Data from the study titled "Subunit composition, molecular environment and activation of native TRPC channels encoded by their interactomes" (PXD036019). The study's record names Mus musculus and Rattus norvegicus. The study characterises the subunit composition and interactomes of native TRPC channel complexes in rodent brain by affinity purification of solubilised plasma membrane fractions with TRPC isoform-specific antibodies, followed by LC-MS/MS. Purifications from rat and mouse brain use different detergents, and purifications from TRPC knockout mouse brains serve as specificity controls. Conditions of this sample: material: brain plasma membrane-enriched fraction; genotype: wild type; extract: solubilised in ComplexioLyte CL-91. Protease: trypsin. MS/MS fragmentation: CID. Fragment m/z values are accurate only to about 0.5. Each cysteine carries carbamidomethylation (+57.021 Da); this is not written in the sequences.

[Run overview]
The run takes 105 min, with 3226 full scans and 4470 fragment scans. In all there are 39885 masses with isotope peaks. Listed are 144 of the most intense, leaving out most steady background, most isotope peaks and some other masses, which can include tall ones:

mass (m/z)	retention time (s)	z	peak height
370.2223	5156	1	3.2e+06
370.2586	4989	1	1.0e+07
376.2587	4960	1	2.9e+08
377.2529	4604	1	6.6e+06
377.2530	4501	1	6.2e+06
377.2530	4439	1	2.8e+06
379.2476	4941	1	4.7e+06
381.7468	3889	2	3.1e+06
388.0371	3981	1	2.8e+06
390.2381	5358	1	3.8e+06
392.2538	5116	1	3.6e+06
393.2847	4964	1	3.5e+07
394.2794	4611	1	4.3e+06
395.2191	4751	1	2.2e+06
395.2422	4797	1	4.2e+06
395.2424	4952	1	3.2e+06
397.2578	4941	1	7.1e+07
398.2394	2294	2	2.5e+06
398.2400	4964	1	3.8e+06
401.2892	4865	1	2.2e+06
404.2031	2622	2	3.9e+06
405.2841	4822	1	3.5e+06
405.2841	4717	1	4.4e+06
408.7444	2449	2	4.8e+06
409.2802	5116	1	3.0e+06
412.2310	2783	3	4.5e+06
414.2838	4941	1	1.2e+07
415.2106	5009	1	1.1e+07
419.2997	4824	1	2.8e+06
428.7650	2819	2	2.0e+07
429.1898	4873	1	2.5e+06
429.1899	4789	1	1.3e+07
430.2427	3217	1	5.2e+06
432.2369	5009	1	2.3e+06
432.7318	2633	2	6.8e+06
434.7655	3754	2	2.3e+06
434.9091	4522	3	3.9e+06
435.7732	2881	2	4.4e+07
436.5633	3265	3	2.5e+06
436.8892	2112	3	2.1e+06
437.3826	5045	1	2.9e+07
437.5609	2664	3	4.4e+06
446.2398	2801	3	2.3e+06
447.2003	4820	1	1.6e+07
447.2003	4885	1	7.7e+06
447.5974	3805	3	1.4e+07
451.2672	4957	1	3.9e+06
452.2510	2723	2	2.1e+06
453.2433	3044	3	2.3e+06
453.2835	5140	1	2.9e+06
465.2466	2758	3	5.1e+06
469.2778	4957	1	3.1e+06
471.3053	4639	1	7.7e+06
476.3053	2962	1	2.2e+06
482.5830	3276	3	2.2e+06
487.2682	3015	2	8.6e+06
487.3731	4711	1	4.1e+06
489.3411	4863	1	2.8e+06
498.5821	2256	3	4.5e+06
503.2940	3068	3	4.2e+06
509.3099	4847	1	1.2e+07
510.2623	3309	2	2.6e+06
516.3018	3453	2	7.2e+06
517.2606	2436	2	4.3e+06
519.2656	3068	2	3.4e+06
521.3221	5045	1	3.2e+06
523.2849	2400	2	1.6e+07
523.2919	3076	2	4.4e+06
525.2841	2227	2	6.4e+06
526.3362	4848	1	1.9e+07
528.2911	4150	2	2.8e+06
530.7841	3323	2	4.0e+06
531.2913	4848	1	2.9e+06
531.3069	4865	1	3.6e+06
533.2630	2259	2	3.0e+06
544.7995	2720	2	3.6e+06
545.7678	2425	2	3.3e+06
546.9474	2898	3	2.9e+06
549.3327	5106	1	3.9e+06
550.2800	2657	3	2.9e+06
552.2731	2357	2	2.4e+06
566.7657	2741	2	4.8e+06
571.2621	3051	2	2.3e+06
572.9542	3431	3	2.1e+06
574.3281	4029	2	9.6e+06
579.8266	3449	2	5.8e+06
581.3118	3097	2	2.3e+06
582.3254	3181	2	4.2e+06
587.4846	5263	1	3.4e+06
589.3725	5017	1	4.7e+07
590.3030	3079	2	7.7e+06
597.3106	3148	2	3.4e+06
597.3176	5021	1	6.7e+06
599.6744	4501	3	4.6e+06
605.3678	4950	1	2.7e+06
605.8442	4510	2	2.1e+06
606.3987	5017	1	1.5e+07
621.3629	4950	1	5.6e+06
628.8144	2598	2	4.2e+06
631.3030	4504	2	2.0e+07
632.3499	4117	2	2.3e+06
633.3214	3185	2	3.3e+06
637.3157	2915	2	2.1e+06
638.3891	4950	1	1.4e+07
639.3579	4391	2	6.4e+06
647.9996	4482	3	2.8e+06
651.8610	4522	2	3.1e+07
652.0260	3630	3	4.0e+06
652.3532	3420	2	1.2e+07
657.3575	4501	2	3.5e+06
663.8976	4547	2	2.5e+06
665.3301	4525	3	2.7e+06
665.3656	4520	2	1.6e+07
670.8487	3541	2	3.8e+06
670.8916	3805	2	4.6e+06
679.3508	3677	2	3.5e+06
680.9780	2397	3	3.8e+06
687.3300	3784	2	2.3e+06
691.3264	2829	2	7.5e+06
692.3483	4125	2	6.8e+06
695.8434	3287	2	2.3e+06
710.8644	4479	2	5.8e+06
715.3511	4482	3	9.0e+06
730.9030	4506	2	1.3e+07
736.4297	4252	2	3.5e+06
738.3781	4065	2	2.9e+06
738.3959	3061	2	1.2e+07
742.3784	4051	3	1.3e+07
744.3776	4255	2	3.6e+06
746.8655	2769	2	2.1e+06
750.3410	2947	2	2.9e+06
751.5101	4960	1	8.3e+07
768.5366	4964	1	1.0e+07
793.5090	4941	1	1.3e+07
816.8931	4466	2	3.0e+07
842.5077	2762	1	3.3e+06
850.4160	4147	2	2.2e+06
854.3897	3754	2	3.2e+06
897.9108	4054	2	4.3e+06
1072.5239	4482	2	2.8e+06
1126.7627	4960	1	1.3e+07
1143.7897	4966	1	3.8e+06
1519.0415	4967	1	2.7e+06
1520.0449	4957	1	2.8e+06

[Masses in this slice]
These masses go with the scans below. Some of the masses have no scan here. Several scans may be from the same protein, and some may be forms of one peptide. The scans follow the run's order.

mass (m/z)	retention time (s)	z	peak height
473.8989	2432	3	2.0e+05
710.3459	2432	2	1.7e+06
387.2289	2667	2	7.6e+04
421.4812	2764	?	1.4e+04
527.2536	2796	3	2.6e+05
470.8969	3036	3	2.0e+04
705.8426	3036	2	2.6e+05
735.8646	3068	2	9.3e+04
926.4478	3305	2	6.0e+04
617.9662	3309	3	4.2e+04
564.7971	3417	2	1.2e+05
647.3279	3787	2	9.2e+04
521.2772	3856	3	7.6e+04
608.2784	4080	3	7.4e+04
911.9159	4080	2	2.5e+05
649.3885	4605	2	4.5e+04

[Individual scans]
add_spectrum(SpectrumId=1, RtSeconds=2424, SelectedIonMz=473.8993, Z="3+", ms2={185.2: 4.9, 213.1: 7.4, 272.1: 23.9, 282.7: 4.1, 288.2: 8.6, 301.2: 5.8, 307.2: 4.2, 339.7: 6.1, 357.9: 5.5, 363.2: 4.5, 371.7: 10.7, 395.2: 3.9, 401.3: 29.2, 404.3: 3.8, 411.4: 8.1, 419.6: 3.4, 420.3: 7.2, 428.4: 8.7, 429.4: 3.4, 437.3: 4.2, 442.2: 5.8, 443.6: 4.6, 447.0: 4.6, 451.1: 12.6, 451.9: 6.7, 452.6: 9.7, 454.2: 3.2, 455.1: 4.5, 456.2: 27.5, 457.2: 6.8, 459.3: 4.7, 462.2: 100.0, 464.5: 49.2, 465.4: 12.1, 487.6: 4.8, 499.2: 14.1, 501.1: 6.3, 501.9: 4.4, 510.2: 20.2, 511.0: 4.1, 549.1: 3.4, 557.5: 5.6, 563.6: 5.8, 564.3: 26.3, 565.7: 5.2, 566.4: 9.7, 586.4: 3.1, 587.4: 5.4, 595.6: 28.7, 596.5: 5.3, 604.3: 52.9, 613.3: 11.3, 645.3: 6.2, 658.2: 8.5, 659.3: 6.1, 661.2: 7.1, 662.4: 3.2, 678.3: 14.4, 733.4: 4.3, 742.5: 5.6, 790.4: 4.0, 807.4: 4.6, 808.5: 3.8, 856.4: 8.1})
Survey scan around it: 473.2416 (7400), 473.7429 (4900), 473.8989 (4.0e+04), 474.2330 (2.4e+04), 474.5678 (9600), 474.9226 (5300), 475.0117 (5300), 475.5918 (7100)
Peak annotations: 185.2 (a2+) | 213.1 (b2+) | 272.1 (y2+) | 371.7 (b7++) | 401.3 (y3+) | 404.3 (y6++) | 499.2 (b5+) | 510.2 (b9++) | 564.3 (y4+) | 604.3 (y10++) | 613.3 (b6+) | 678.3 (y5+) | 742.5 (b7+) | 807.4 (y6+) | 856.4 (b8+)
Shortlist:
  VITNANENYEPR [0.99]

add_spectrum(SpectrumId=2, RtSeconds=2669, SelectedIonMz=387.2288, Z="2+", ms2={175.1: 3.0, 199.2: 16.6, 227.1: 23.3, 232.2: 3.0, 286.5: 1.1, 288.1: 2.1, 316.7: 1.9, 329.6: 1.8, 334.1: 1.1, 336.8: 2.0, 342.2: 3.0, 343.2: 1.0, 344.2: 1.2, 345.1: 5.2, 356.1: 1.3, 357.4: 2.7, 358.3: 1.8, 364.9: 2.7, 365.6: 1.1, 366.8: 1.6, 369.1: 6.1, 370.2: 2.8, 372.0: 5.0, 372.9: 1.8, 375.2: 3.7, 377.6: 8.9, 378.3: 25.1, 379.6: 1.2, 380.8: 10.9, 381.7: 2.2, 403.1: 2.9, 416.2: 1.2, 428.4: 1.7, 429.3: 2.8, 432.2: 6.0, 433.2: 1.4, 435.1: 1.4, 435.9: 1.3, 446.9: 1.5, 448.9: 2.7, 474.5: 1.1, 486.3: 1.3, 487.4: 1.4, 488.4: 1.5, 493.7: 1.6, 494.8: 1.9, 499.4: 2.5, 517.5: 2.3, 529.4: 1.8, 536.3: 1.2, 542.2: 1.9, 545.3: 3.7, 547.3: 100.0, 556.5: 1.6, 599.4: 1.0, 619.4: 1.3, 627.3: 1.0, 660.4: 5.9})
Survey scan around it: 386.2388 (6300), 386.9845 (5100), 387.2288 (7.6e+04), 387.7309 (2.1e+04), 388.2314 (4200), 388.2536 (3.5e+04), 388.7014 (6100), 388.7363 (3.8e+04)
Peak annotations: 175.1 (y1+) | 199.2 (a2+) | 227.1 (b2+) | 232.2 (y2+) | 342.2 (b3+) | 345.1 (y3+) | 378.3 (p-H2O++) | 429.3 (b4+) | 432.2 (y4+) | 433.2 (y4+ isotope) | 547.3 (y5+) | 660.4 (y6+)
Shortlist:
  ILDSIGR [0.99]

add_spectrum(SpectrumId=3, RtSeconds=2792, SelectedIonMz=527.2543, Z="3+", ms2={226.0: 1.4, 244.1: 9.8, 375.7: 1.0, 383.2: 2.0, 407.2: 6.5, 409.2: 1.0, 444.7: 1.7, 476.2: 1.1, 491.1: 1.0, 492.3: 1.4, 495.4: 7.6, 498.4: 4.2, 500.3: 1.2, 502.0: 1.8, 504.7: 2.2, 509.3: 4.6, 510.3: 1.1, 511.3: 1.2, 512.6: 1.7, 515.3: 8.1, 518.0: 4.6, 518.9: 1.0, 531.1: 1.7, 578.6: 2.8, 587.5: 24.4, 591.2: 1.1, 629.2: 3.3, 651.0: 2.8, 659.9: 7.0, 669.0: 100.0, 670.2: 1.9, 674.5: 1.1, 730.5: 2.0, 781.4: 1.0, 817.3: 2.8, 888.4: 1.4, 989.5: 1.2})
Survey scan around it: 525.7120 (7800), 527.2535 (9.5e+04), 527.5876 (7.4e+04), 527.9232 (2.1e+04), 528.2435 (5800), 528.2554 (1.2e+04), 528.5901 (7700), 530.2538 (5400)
Peak annotations: 244.1 (b2+) | 407.2 (b3+) | 495.4 (y9++) | 498.4 (y4+) | 587.5 (y11++) | 629.2 (y5+) | 659.9 (y12-H2O++) | 669.0 (y12++) | 730.5 (y6+) | 817.3 (y7+) | 888.4 (y8+) | 989.5 (y9+)
Shortlist:
  [+27.9949]-SKYLATASTMDHAR [0.50]
  SK[+27.9949]YLATASTMDHAR [0.30]
  S[+27.9949]KYLATASTMDHAR [0.10]

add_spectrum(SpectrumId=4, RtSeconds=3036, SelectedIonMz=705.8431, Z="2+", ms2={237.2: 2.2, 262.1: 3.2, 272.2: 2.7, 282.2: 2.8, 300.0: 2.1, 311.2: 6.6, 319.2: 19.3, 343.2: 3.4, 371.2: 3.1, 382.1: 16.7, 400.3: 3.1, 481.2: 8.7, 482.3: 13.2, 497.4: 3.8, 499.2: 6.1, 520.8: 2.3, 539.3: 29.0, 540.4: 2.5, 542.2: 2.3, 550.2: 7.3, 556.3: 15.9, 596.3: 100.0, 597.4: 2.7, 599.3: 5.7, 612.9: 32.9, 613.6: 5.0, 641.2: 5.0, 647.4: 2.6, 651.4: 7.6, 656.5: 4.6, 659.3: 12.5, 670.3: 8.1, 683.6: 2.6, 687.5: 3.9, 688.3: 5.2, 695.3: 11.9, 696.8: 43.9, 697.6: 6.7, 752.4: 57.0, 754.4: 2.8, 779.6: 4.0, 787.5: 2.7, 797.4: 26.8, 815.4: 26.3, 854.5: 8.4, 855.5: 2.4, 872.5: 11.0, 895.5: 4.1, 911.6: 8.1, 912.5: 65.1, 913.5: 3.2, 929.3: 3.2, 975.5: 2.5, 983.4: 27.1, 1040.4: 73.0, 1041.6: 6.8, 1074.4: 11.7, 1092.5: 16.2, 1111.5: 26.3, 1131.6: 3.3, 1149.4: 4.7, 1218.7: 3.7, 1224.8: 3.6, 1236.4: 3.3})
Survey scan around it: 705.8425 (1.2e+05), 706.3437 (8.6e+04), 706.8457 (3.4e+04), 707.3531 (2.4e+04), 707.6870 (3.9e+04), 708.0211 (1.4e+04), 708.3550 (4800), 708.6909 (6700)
Peak annotations: 262.1 (y2+) | 272.2 (a3+) | 282.2 (b3-H2O+) | 319.2 (y3+) | 343.2 (a4+) | 371.2 (b4+) | 400.3 (a5+) | 481.2 (b6-H2O+) | 482.3 (y4+) | 499.2 (b6+) | 520.8 (y11++) | 539.3 (y5+) | 540.4 (y5+ isotope) | 556.3 (y12++) | 596.3 (y6+) | 597.4 (y6+ isotope) | 612.9 (y13++) | 659.3 (b7+) | 688.3 (a8+) | 695.3 (y7+) | 696.8 (p-H2O++) | 752.4 (y8+) | 787.5 (a9+) | 797.4 (b9-H2O+) | 815.4 (b9+) | 854.5 (b10-H2O+) | 855.5 (b10-H2O+ isotope) | 872.5 (b10+) | 895.5 (y9-NH3+) | 912.5 (y9+) | 913.5 (y9+ isotope) | 983.4 (y10+) | 1040.4 (y11+) | 1041.6 (y11+ isotope) | 1092.5 (b12+) | 1111.5 (y12+) | 1131.6 (b13-H2O+) | 1218.7 (b14-H2O+) | 1236.4 (b14+)
Shortlist:
  VSLAGACGVGGYGSR [0.99]

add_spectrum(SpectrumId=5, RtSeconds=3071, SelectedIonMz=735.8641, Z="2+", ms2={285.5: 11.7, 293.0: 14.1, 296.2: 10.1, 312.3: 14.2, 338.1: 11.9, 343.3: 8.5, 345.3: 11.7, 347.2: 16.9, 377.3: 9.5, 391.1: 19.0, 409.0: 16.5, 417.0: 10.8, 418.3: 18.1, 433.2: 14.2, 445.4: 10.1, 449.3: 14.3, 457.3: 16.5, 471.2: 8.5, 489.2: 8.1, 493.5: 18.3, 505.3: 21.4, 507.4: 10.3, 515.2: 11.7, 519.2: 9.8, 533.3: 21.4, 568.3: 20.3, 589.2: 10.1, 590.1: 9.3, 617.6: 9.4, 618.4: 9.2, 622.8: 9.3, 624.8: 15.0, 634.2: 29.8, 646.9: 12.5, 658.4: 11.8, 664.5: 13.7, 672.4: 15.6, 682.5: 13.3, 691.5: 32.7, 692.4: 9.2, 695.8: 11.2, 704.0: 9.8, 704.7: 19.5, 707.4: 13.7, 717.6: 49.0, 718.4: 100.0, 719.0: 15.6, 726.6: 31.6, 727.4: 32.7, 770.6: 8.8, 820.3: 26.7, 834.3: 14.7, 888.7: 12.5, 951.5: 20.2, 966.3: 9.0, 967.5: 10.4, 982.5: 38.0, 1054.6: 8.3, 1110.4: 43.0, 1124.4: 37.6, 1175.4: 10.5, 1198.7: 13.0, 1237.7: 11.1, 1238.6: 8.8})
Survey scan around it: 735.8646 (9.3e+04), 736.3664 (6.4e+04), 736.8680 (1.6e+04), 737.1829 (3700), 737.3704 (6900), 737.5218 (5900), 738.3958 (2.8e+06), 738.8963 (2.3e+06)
Peak annotations: 347.2 (y3+) | 418.3 (b4+) | 471.2 (b5-H2O+) | 489.2 (b5+) | 505.3 (y5+) | 634.2 (b6-H2O+ or y12++) | 707.4 (y13++) | 726.6 (p-H2O++) | 820.3 (b8-H2O+) | 966.3 (b9+) | 982.5 (y9+) | 1110.4 (y11+) | 1124.4 (b11+) | 1237.7 (b12+) | 1238.6 (b12+ isotope)
Shortlist:
  GFK[+27.9949]GAYDAQGTLSK [0.45]
  [+27.9949]-GFKGAYDAQGTLSK [0.45]

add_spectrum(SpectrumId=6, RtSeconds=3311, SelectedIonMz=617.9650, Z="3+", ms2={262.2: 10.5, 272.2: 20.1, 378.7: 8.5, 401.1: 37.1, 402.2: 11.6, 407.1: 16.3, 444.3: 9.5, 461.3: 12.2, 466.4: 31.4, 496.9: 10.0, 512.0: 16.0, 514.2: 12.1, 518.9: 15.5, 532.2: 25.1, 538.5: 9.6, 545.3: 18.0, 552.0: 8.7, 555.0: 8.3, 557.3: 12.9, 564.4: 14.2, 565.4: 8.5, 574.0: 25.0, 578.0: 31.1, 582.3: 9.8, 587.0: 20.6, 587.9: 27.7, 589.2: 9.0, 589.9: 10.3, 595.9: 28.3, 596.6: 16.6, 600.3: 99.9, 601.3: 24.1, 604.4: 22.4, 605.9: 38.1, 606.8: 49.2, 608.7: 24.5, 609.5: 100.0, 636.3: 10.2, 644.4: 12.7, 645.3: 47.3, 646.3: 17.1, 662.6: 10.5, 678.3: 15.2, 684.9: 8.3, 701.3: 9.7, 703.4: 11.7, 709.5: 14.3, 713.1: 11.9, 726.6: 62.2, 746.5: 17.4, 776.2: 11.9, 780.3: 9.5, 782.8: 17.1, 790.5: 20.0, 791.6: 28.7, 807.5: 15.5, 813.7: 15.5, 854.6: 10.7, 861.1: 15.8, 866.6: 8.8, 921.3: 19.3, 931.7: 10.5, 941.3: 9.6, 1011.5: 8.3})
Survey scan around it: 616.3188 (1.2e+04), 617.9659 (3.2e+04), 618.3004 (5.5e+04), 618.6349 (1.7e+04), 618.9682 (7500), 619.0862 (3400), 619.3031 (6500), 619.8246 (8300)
Relative to scan 1, the neutral mass is about 432.20 Da heavier. The peaks in common include that scan's y2+, y3+, y4+, y5+, y6+ and y10++. Moved by the same mass, divided by the ion's charge: that scan's b2+ to 645.3 (b5+ here), b7++ to 587.9 (b10++ here), b9++ to 726.6 (b12++ here).
Peak annotations: 272.2 (y2+) | 401.1 (y3+) | 402.2 (y3+ isotope) | 461.3 (y7++) | 466.4 (b8++) | 496.9 (y8++) | 514.2 (b4-H2O+ or b9-H2O++) | 532.2 (b4+) | 564.4 (y4+) | 587.9 (b10++) | 604.4 (y10++) | 645.3 (b5+) | 646.3 (b5+ isotope) | 678.3 (y5+) | 726.6 (b12++) | 746.5 (b6+) | 807.5 (y6+) | 921.3 (y7+)
Shortlist:
  [+27.9949]-FEKVITNANENYEPR [0.55]
  FEK[+27.9949]VITNANENYEPR [0.30]

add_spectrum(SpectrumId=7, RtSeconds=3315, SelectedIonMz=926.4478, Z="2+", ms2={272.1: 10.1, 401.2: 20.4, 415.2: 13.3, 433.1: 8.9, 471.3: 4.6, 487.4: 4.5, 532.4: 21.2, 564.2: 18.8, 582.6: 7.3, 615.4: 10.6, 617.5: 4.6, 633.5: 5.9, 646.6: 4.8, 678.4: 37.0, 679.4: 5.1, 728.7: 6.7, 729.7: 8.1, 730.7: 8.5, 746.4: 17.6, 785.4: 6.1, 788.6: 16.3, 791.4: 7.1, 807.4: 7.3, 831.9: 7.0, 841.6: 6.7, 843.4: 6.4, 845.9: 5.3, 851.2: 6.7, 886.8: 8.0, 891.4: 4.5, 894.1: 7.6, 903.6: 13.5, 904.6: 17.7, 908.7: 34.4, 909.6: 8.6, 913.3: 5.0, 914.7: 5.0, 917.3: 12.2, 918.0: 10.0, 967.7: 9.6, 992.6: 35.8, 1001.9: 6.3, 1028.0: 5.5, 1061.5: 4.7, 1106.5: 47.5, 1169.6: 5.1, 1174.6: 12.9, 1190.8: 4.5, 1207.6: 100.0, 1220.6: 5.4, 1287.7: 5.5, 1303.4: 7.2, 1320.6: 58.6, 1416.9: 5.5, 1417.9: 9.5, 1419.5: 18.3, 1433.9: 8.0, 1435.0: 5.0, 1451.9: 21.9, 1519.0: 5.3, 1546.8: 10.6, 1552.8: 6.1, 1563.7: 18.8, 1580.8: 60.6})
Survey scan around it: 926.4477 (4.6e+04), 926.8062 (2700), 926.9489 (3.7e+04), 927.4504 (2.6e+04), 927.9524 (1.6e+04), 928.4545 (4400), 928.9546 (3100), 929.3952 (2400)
Compared with scan 1, the neutral mass is about 432.20 Da heavier. Recurring here: scan 1's y2+, y3+, y4+, y5+ and y6+. Moved by the same mass: scan 1's b7+ to 1174.6 (b10+ here).
Peak annotations: 272.1 (y2+) | 401.2 (y3+) | 415.2 (b3-H2O+) | 433.1 (b3+) | 532.4 (b4+) | 564.2 (y4+) | 617.5 (a5+) | 678.4 (y5+) | 679.4 (y5+ isotope) | 746.4 (b6+) | 788.6 (y13++) | 807.4 (y6+) | 843.4 (b7-NH3+) | 917.3 (p-H2O++) | 992.6 (y8+) | 1106.5 (y9+) | 1174.6 (b10+) | 1207.6 (y10+) | 1320.6 (y11+) | 1419.5 (y12+) | 1451.9 (b12+) | 1552.8 (a13+) | 1563.7 (b13-NH3+) | 1580.8 (b13+)
Shortlist:
  FEK[+27.9949]VITNANENYEPR [0.90]

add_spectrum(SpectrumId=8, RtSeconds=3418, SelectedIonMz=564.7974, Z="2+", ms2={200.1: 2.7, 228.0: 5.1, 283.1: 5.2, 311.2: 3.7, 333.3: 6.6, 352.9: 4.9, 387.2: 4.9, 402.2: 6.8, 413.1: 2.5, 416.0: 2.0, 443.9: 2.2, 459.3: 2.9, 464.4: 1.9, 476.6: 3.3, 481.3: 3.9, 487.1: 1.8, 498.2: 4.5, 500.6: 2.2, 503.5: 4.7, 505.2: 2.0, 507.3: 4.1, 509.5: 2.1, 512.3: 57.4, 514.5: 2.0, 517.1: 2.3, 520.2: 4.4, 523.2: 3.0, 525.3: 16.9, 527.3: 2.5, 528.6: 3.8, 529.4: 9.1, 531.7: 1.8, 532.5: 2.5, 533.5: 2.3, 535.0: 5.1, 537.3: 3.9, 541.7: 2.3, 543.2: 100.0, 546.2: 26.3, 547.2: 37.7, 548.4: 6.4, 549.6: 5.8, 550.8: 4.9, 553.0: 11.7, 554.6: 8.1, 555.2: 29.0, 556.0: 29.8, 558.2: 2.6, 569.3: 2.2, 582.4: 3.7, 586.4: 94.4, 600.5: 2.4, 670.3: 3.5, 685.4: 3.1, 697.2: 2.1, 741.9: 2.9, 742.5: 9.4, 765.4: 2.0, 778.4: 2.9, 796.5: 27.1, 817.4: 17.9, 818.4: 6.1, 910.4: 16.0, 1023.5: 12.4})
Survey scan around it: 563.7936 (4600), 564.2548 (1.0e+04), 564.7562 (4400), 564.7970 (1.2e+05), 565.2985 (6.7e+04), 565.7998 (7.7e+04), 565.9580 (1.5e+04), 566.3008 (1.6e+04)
Peak annotations: 333.3 (y3+) | 387.2 (b4+) | 512.3 (y5-NH3+) | 525.3 (b6-H2O+) | 529.4 (y5+) | 543.2 (b6+) | 556.0 (p-H2O++) | 569.3 (y6-NH3+) | 582.4 (b7-H2O+) | 586.4 (y6+) | 600.5 (b7+) | 685.4 (y7+) | 742.5 (y8+) | 778.4 (b9-H2O+) | 796.5 (b9+) | 910.4 (b10+) | 1023.5 (b11+)
Shortlist:
  LSGEGVGPVNIS [0.99]

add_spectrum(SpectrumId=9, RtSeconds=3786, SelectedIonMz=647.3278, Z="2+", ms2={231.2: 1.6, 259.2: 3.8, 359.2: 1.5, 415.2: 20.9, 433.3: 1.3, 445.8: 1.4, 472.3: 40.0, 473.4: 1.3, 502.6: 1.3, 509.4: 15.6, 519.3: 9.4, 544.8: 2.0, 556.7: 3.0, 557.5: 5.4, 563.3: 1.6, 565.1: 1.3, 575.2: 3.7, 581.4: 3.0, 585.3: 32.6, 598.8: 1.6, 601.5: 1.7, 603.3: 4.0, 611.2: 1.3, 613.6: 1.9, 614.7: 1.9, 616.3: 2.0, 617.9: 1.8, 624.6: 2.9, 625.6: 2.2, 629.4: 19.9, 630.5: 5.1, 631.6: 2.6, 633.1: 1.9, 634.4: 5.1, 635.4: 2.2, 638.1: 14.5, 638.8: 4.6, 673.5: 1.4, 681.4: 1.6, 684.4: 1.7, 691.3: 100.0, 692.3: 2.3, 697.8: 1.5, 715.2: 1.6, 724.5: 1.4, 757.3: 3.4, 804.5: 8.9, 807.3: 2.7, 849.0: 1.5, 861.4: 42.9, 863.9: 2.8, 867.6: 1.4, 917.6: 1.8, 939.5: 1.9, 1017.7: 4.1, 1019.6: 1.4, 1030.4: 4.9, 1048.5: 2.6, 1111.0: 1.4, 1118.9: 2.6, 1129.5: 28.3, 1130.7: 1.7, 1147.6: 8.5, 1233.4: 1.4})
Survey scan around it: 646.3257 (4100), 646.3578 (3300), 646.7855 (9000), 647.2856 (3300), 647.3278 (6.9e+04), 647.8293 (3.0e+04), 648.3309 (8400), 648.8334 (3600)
Peak annotations: 259.2 (b2-H2O+) | 415.2 (b3-H2O+) | 472.3 (b4-H2O+) | 473.4 (b4-H2O+ isotope) | 509.4 (y9++) | 519.3 (y4+) | 585.3 (b5-H2O+) | 603.3 (b5+) | 634.4 (y5+) | 635.4 (y5+ isotope) | 638.1 (p-H2O++) | 691.3 (y6+) | 692.3 (y6+ isotope) | 757.3 (b7-H2O+) | 804.5 (y7+) | 861.4 (y8+) | 1030.4 (b9-H2O+) | 1048.5 (b9+) | 1129.5 (b10-H2O+) | 1130.7 (b10-H2O+ isotope) | 1147.6 (b10+)
Shortlist:
  EFK[+27.9949]GLGDCLVK [0.90]

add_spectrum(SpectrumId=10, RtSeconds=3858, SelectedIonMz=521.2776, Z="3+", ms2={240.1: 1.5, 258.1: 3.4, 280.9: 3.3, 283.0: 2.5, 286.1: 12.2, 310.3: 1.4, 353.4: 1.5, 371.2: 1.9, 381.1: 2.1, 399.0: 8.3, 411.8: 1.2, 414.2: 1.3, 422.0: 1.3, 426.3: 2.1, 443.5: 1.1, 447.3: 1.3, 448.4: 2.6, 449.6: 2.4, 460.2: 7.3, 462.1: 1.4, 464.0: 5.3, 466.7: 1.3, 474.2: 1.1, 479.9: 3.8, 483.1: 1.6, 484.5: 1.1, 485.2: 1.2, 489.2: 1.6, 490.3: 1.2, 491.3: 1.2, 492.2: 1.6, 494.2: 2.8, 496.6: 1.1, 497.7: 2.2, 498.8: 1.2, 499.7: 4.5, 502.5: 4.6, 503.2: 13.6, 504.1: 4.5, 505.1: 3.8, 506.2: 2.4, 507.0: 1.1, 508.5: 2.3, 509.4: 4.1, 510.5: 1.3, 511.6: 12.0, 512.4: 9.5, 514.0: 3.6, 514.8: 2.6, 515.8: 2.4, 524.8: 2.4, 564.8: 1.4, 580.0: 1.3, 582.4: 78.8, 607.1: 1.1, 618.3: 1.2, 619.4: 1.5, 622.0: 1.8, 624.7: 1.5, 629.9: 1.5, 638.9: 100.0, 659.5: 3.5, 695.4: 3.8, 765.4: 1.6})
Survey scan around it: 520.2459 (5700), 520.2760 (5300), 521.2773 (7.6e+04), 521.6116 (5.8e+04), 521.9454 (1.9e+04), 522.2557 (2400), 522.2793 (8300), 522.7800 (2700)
Peak annotations: 258.1 (a3+) | 286.1 (b3+ or y2-NH3+) | 381.1 (b4-H2O+) | 399.0 (b4+ or b8++) | 460.2 (y8++) | 514.0 (b5+) | 524.8 (y9++) | 582.4 (y10++) | 638.9 (y11++) | 695.4 (y12++)
Shortlist:
  DGLLDEPGLSVYKR [0.99]

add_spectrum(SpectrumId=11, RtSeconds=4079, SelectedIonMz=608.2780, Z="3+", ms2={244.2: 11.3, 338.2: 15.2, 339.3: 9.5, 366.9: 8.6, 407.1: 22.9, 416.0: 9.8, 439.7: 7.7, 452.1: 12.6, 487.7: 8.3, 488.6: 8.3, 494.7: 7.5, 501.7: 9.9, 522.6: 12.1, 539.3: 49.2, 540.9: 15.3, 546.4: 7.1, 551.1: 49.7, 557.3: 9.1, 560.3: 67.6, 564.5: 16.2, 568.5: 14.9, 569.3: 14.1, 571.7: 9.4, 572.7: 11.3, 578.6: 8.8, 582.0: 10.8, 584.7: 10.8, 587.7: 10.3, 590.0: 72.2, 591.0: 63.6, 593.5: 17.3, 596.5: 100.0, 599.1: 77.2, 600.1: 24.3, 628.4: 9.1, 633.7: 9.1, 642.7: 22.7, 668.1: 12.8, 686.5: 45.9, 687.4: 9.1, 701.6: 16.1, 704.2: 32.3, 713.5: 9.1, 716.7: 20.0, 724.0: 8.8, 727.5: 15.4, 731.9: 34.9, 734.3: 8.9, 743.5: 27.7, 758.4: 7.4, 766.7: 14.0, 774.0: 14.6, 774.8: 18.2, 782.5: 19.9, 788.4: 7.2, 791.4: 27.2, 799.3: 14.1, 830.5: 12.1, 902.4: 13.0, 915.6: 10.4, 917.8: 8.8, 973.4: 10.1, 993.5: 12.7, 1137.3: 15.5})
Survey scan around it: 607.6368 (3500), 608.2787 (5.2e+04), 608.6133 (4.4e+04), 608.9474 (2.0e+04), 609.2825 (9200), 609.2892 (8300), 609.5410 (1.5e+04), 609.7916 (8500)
Peak annotations: 338.2 (y2+) | 439.7 (b8++) | 452.1 (y3+) | 539.3 (y4+) | 540.9 (b10++) | 557.3 (b5+) | 560.3 (y10++) | 633.7 (y11++ or b12-H2O++) | 642.7 (b12++) | 686.5 (y5+ or b13++) | 704.2 (b6+) | 734.3 (y13++ or b14-H2O++) | 743.5 (y6+ or b14++) | 791.4 (b7+ or y14++) | 830.5 (y7+) | 993.5 (b9+)
Shortlist:
  LQDSLFSSDSGFSNYR [0.99]

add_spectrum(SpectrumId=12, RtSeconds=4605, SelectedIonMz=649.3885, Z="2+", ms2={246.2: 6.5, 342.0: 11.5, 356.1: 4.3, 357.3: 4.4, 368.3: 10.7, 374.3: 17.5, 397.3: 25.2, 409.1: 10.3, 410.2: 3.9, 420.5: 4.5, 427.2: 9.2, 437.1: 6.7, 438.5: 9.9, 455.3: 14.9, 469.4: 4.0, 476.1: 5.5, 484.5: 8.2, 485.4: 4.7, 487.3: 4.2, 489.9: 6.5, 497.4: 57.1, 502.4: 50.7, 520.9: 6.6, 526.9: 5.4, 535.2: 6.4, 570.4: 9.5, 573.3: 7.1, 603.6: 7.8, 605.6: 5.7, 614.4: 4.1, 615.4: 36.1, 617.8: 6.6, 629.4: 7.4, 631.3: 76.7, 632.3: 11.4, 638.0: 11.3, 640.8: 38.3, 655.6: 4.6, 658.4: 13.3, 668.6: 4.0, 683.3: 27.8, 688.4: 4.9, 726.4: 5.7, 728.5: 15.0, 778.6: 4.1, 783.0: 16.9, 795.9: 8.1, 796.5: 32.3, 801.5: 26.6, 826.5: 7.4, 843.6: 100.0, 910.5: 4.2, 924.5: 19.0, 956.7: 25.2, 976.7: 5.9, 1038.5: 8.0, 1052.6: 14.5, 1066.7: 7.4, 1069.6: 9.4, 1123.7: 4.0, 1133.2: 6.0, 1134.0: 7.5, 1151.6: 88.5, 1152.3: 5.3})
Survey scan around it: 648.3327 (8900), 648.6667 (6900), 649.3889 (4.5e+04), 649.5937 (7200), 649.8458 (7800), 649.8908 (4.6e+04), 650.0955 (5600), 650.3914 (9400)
Peak annotations: 246.2 (y2+) | 357.3 (y3-NH3+) | 374.3 (y3+) | 455.3 (b4+) | 502.4 (y4+) | 570.4 (b5+) | 615.4 (y5+) | 640.8 (p-H2O++) | 683.3 (b6+) | 728.5 (y6+) | 778.6 (b7-H2O+) | 796.5 (b7+) | 826.5 (y7-NH3+) | 843.6 (y7+) | 924.5 (b8+) | 956.7 (y8+) | 1052.6 (b9+) | 1069.6 (y9+) | 1123.7 (a10+) | 1151.6 (b10+)
Shortlist:
  LDLLDILQQVK [0.99]

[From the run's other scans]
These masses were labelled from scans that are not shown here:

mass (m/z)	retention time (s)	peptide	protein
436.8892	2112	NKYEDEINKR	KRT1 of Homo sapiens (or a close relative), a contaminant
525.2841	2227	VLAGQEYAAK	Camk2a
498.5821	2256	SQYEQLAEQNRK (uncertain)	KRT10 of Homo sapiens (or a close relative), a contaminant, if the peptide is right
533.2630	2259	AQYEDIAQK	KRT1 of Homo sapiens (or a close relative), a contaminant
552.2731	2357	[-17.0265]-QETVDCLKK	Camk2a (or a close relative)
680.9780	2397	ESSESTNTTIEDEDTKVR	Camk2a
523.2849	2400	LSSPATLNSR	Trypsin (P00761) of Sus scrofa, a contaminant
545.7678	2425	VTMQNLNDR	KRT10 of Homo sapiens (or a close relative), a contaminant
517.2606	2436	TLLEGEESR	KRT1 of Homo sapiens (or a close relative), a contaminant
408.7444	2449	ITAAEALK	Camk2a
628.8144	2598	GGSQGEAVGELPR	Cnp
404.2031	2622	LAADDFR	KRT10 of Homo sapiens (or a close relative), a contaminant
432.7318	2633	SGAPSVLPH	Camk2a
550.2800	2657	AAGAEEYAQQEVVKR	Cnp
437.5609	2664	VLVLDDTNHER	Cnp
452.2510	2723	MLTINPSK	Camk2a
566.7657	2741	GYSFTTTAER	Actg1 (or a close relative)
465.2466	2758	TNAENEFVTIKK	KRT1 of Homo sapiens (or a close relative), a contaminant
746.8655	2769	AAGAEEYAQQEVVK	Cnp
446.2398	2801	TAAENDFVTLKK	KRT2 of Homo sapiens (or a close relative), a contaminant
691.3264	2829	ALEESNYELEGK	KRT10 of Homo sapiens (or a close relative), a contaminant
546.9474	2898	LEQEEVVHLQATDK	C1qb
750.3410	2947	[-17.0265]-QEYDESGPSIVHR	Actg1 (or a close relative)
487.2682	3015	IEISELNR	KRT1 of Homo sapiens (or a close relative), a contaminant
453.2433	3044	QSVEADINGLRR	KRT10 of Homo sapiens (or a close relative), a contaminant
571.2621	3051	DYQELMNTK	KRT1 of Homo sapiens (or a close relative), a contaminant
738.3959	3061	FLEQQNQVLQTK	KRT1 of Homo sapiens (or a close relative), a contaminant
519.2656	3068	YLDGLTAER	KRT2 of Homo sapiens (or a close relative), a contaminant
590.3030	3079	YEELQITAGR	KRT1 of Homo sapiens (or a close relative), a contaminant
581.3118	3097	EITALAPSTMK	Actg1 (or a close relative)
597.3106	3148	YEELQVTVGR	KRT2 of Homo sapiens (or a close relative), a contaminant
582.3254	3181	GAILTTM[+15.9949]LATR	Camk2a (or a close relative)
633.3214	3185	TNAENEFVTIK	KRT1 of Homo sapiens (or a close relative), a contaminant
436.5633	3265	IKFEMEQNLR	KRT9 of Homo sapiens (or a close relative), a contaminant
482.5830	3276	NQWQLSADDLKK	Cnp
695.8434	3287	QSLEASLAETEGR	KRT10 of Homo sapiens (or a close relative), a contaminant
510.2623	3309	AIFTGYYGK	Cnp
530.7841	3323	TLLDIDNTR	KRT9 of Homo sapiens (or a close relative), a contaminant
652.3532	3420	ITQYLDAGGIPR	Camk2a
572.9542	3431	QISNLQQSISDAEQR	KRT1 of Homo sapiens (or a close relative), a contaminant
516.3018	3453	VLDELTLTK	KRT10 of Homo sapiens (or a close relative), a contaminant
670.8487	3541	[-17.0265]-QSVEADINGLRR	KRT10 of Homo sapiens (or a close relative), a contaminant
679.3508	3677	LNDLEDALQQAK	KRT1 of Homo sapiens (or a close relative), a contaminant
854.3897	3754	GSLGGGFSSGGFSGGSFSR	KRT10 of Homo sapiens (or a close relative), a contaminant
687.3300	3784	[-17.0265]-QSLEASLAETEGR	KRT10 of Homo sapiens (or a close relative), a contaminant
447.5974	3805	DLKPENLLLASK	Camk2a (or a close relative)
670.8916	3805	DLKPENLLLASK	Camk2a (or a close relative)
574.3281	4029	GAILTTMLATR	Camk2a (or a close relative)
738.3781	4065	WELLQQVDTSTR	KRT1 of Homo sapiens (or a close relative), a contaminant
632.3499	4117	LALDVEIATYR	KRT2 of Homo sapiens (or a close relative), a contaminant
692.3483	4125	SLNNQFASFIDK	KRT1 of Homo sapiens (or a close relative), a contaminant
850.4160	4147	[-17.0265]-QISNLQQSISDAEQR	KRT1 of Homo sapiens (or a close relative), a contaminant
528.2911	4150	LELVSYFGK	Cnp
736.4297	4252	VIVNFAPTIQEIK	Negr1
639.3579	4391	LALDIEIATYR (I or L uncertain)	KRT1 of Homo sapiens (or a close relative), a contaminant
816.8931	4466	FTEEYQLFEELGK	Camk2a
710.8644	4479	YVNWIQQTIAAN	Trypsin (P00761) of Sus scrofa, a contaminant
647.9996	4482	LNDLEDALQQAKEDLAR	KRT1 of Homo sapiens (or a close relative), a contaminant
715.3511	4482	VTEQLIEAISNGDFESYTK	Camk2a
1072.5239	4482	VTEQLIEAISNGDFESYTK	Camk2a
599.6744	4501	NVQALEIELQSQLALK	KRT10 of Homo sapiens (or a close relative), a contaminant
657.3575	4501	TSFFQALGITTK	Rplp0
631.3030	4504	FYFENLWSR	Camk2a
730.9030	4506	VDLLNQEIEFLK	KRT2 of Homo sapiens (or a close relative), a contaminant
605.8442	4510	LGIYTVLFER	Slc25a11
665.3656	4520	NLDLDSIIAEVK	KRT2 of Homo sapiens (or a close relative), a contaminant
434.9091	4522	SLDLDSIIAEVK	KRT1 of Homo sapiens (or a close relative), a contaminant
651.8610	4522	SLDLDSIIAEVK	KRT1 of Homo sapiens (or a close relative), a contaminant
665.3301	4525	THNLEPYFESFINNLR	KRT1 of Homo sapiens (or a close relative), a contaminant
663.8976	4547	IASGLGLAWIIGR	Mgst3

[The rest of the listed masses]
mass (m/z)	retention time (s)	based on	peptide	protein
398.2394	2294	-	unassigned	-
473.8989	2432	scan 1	VITNANENYEPR	C1qb
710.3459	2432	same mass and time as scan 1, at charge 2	VITNANENYEPR	C1qb
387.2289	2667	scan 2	ILDSIGR	Mbp
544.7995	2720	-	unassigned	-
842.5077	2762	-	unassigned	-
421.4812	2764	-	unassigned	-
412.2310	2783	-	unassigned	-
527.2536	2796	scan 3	[+27.9949]-SKYLATASTMDHAR (site uncertain)	Mbp
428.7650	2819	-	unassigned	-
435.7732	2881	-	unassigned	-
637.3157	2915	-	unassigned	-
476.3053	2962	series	probably a PEG-type polymer or detergent, in a series with steps of C2H4O	-
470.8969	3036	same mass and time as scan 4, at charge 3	VSLAGACGVGGYGSR	KRT5 of Homo sapiens (or a close relative), a contaminant
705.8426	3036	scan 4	VSLAGACGVGGYGSR	KRT5 of Homo sapiens (or a close relative), a contaminant
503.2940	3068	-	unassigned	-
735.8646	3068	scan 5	GFK[+27.9949]GAYDAQGTLSK (site uncertain)	Mbp
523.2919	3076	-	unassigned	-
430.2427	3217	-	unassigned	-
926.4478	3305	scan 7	FEK[+27.9949]VITNANENYEPR	C1qb
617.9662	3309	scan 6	[+27.9949]-FEKVITNANENYEPR (site uncertain)	C1qb
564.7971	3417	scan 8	LSGEGVGPVNIS	KRT5 of Homo sapiens (or a close relative), a contaminant
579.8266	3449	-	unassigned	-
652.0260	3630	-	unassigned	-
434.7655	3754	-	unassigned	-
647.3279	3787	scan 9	EFK[+27.9949]GLGDCLVK	Slc25a5
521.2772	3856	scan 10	DGLLDEPGLSVYKR	Rhbdl1
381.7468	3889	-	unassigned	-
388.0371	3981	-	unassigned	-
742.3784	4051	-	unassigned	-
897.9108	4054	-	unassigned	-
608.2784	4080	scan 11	LQDSLFSSDSGFSNYR	Dgat1
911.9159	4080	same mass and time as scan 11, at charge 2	LQDSLFSSDSGFSNYR	Dgat1
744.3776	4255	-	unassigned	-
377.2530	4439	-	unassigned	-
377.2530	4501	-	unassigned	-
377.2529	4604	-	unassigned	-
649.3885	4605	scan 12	LDLLDILQQVK	Cnp
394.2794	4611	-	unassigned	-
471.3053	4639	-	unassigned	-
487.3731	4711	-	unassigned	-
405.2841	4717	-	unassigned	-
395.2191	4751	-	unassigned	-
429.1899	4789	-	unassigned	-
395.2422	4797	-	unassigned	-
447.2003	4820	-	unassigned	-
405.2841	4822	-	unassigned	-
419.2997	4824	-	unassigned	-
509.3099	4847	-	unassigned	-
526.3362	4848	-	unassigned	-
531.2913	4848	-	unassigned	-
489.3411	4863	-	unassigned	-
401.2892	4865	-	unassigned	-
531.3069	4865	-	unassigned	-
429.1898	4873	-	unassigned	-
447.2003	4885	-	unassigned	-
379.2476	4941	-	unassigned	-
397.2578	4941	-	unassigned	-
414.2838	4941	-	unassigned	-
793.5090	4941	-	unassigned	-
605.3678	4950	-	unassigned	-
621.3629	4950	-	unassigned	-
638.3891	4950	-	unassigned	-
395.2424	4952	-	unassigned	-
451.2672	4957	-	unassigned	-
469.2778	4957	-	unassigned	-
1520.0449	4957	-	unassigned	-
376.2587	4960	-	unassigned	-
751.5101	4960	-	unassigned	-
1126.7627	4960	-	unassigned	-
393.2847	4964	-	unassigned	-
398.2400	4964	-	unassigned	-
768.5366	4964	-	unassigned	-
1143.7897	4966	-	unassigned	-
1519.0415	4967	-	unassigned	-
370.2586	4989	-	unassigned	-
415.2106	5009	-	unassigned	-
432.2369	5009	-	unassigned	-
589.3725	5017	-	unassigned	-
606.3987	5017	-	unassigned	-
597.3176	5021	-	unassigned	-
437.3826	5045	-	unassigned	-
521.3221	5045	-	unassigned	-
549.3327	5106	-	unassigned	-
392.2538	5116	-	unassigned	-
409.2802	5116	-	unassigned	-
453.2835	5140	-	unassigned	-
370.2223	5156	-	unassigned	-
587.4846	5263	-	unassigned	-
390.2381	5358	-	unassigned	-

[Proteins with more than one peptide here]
- Scans 1, 6 and 7: 2 peptides of Complement C1q subcomponent subunit B (C1qb, P14106). These scans cover residues 140-154 of its 253 residues.
- Scans 2, 3 and 5: 3 peptides of Myelin basic protein (Mbp, P02688, Rattus norvegicus). These scans cover residues 13-26, 38-44 and 164-177 of its 195 residues.
- Scans 4 and 8: 2 peptides of Keratin, type II cytoskeletal 5 (KRT5, P13647, Homo sapiens), a common contaminant. These scans cover residues 49-63 and 481-492 of its 590 residues.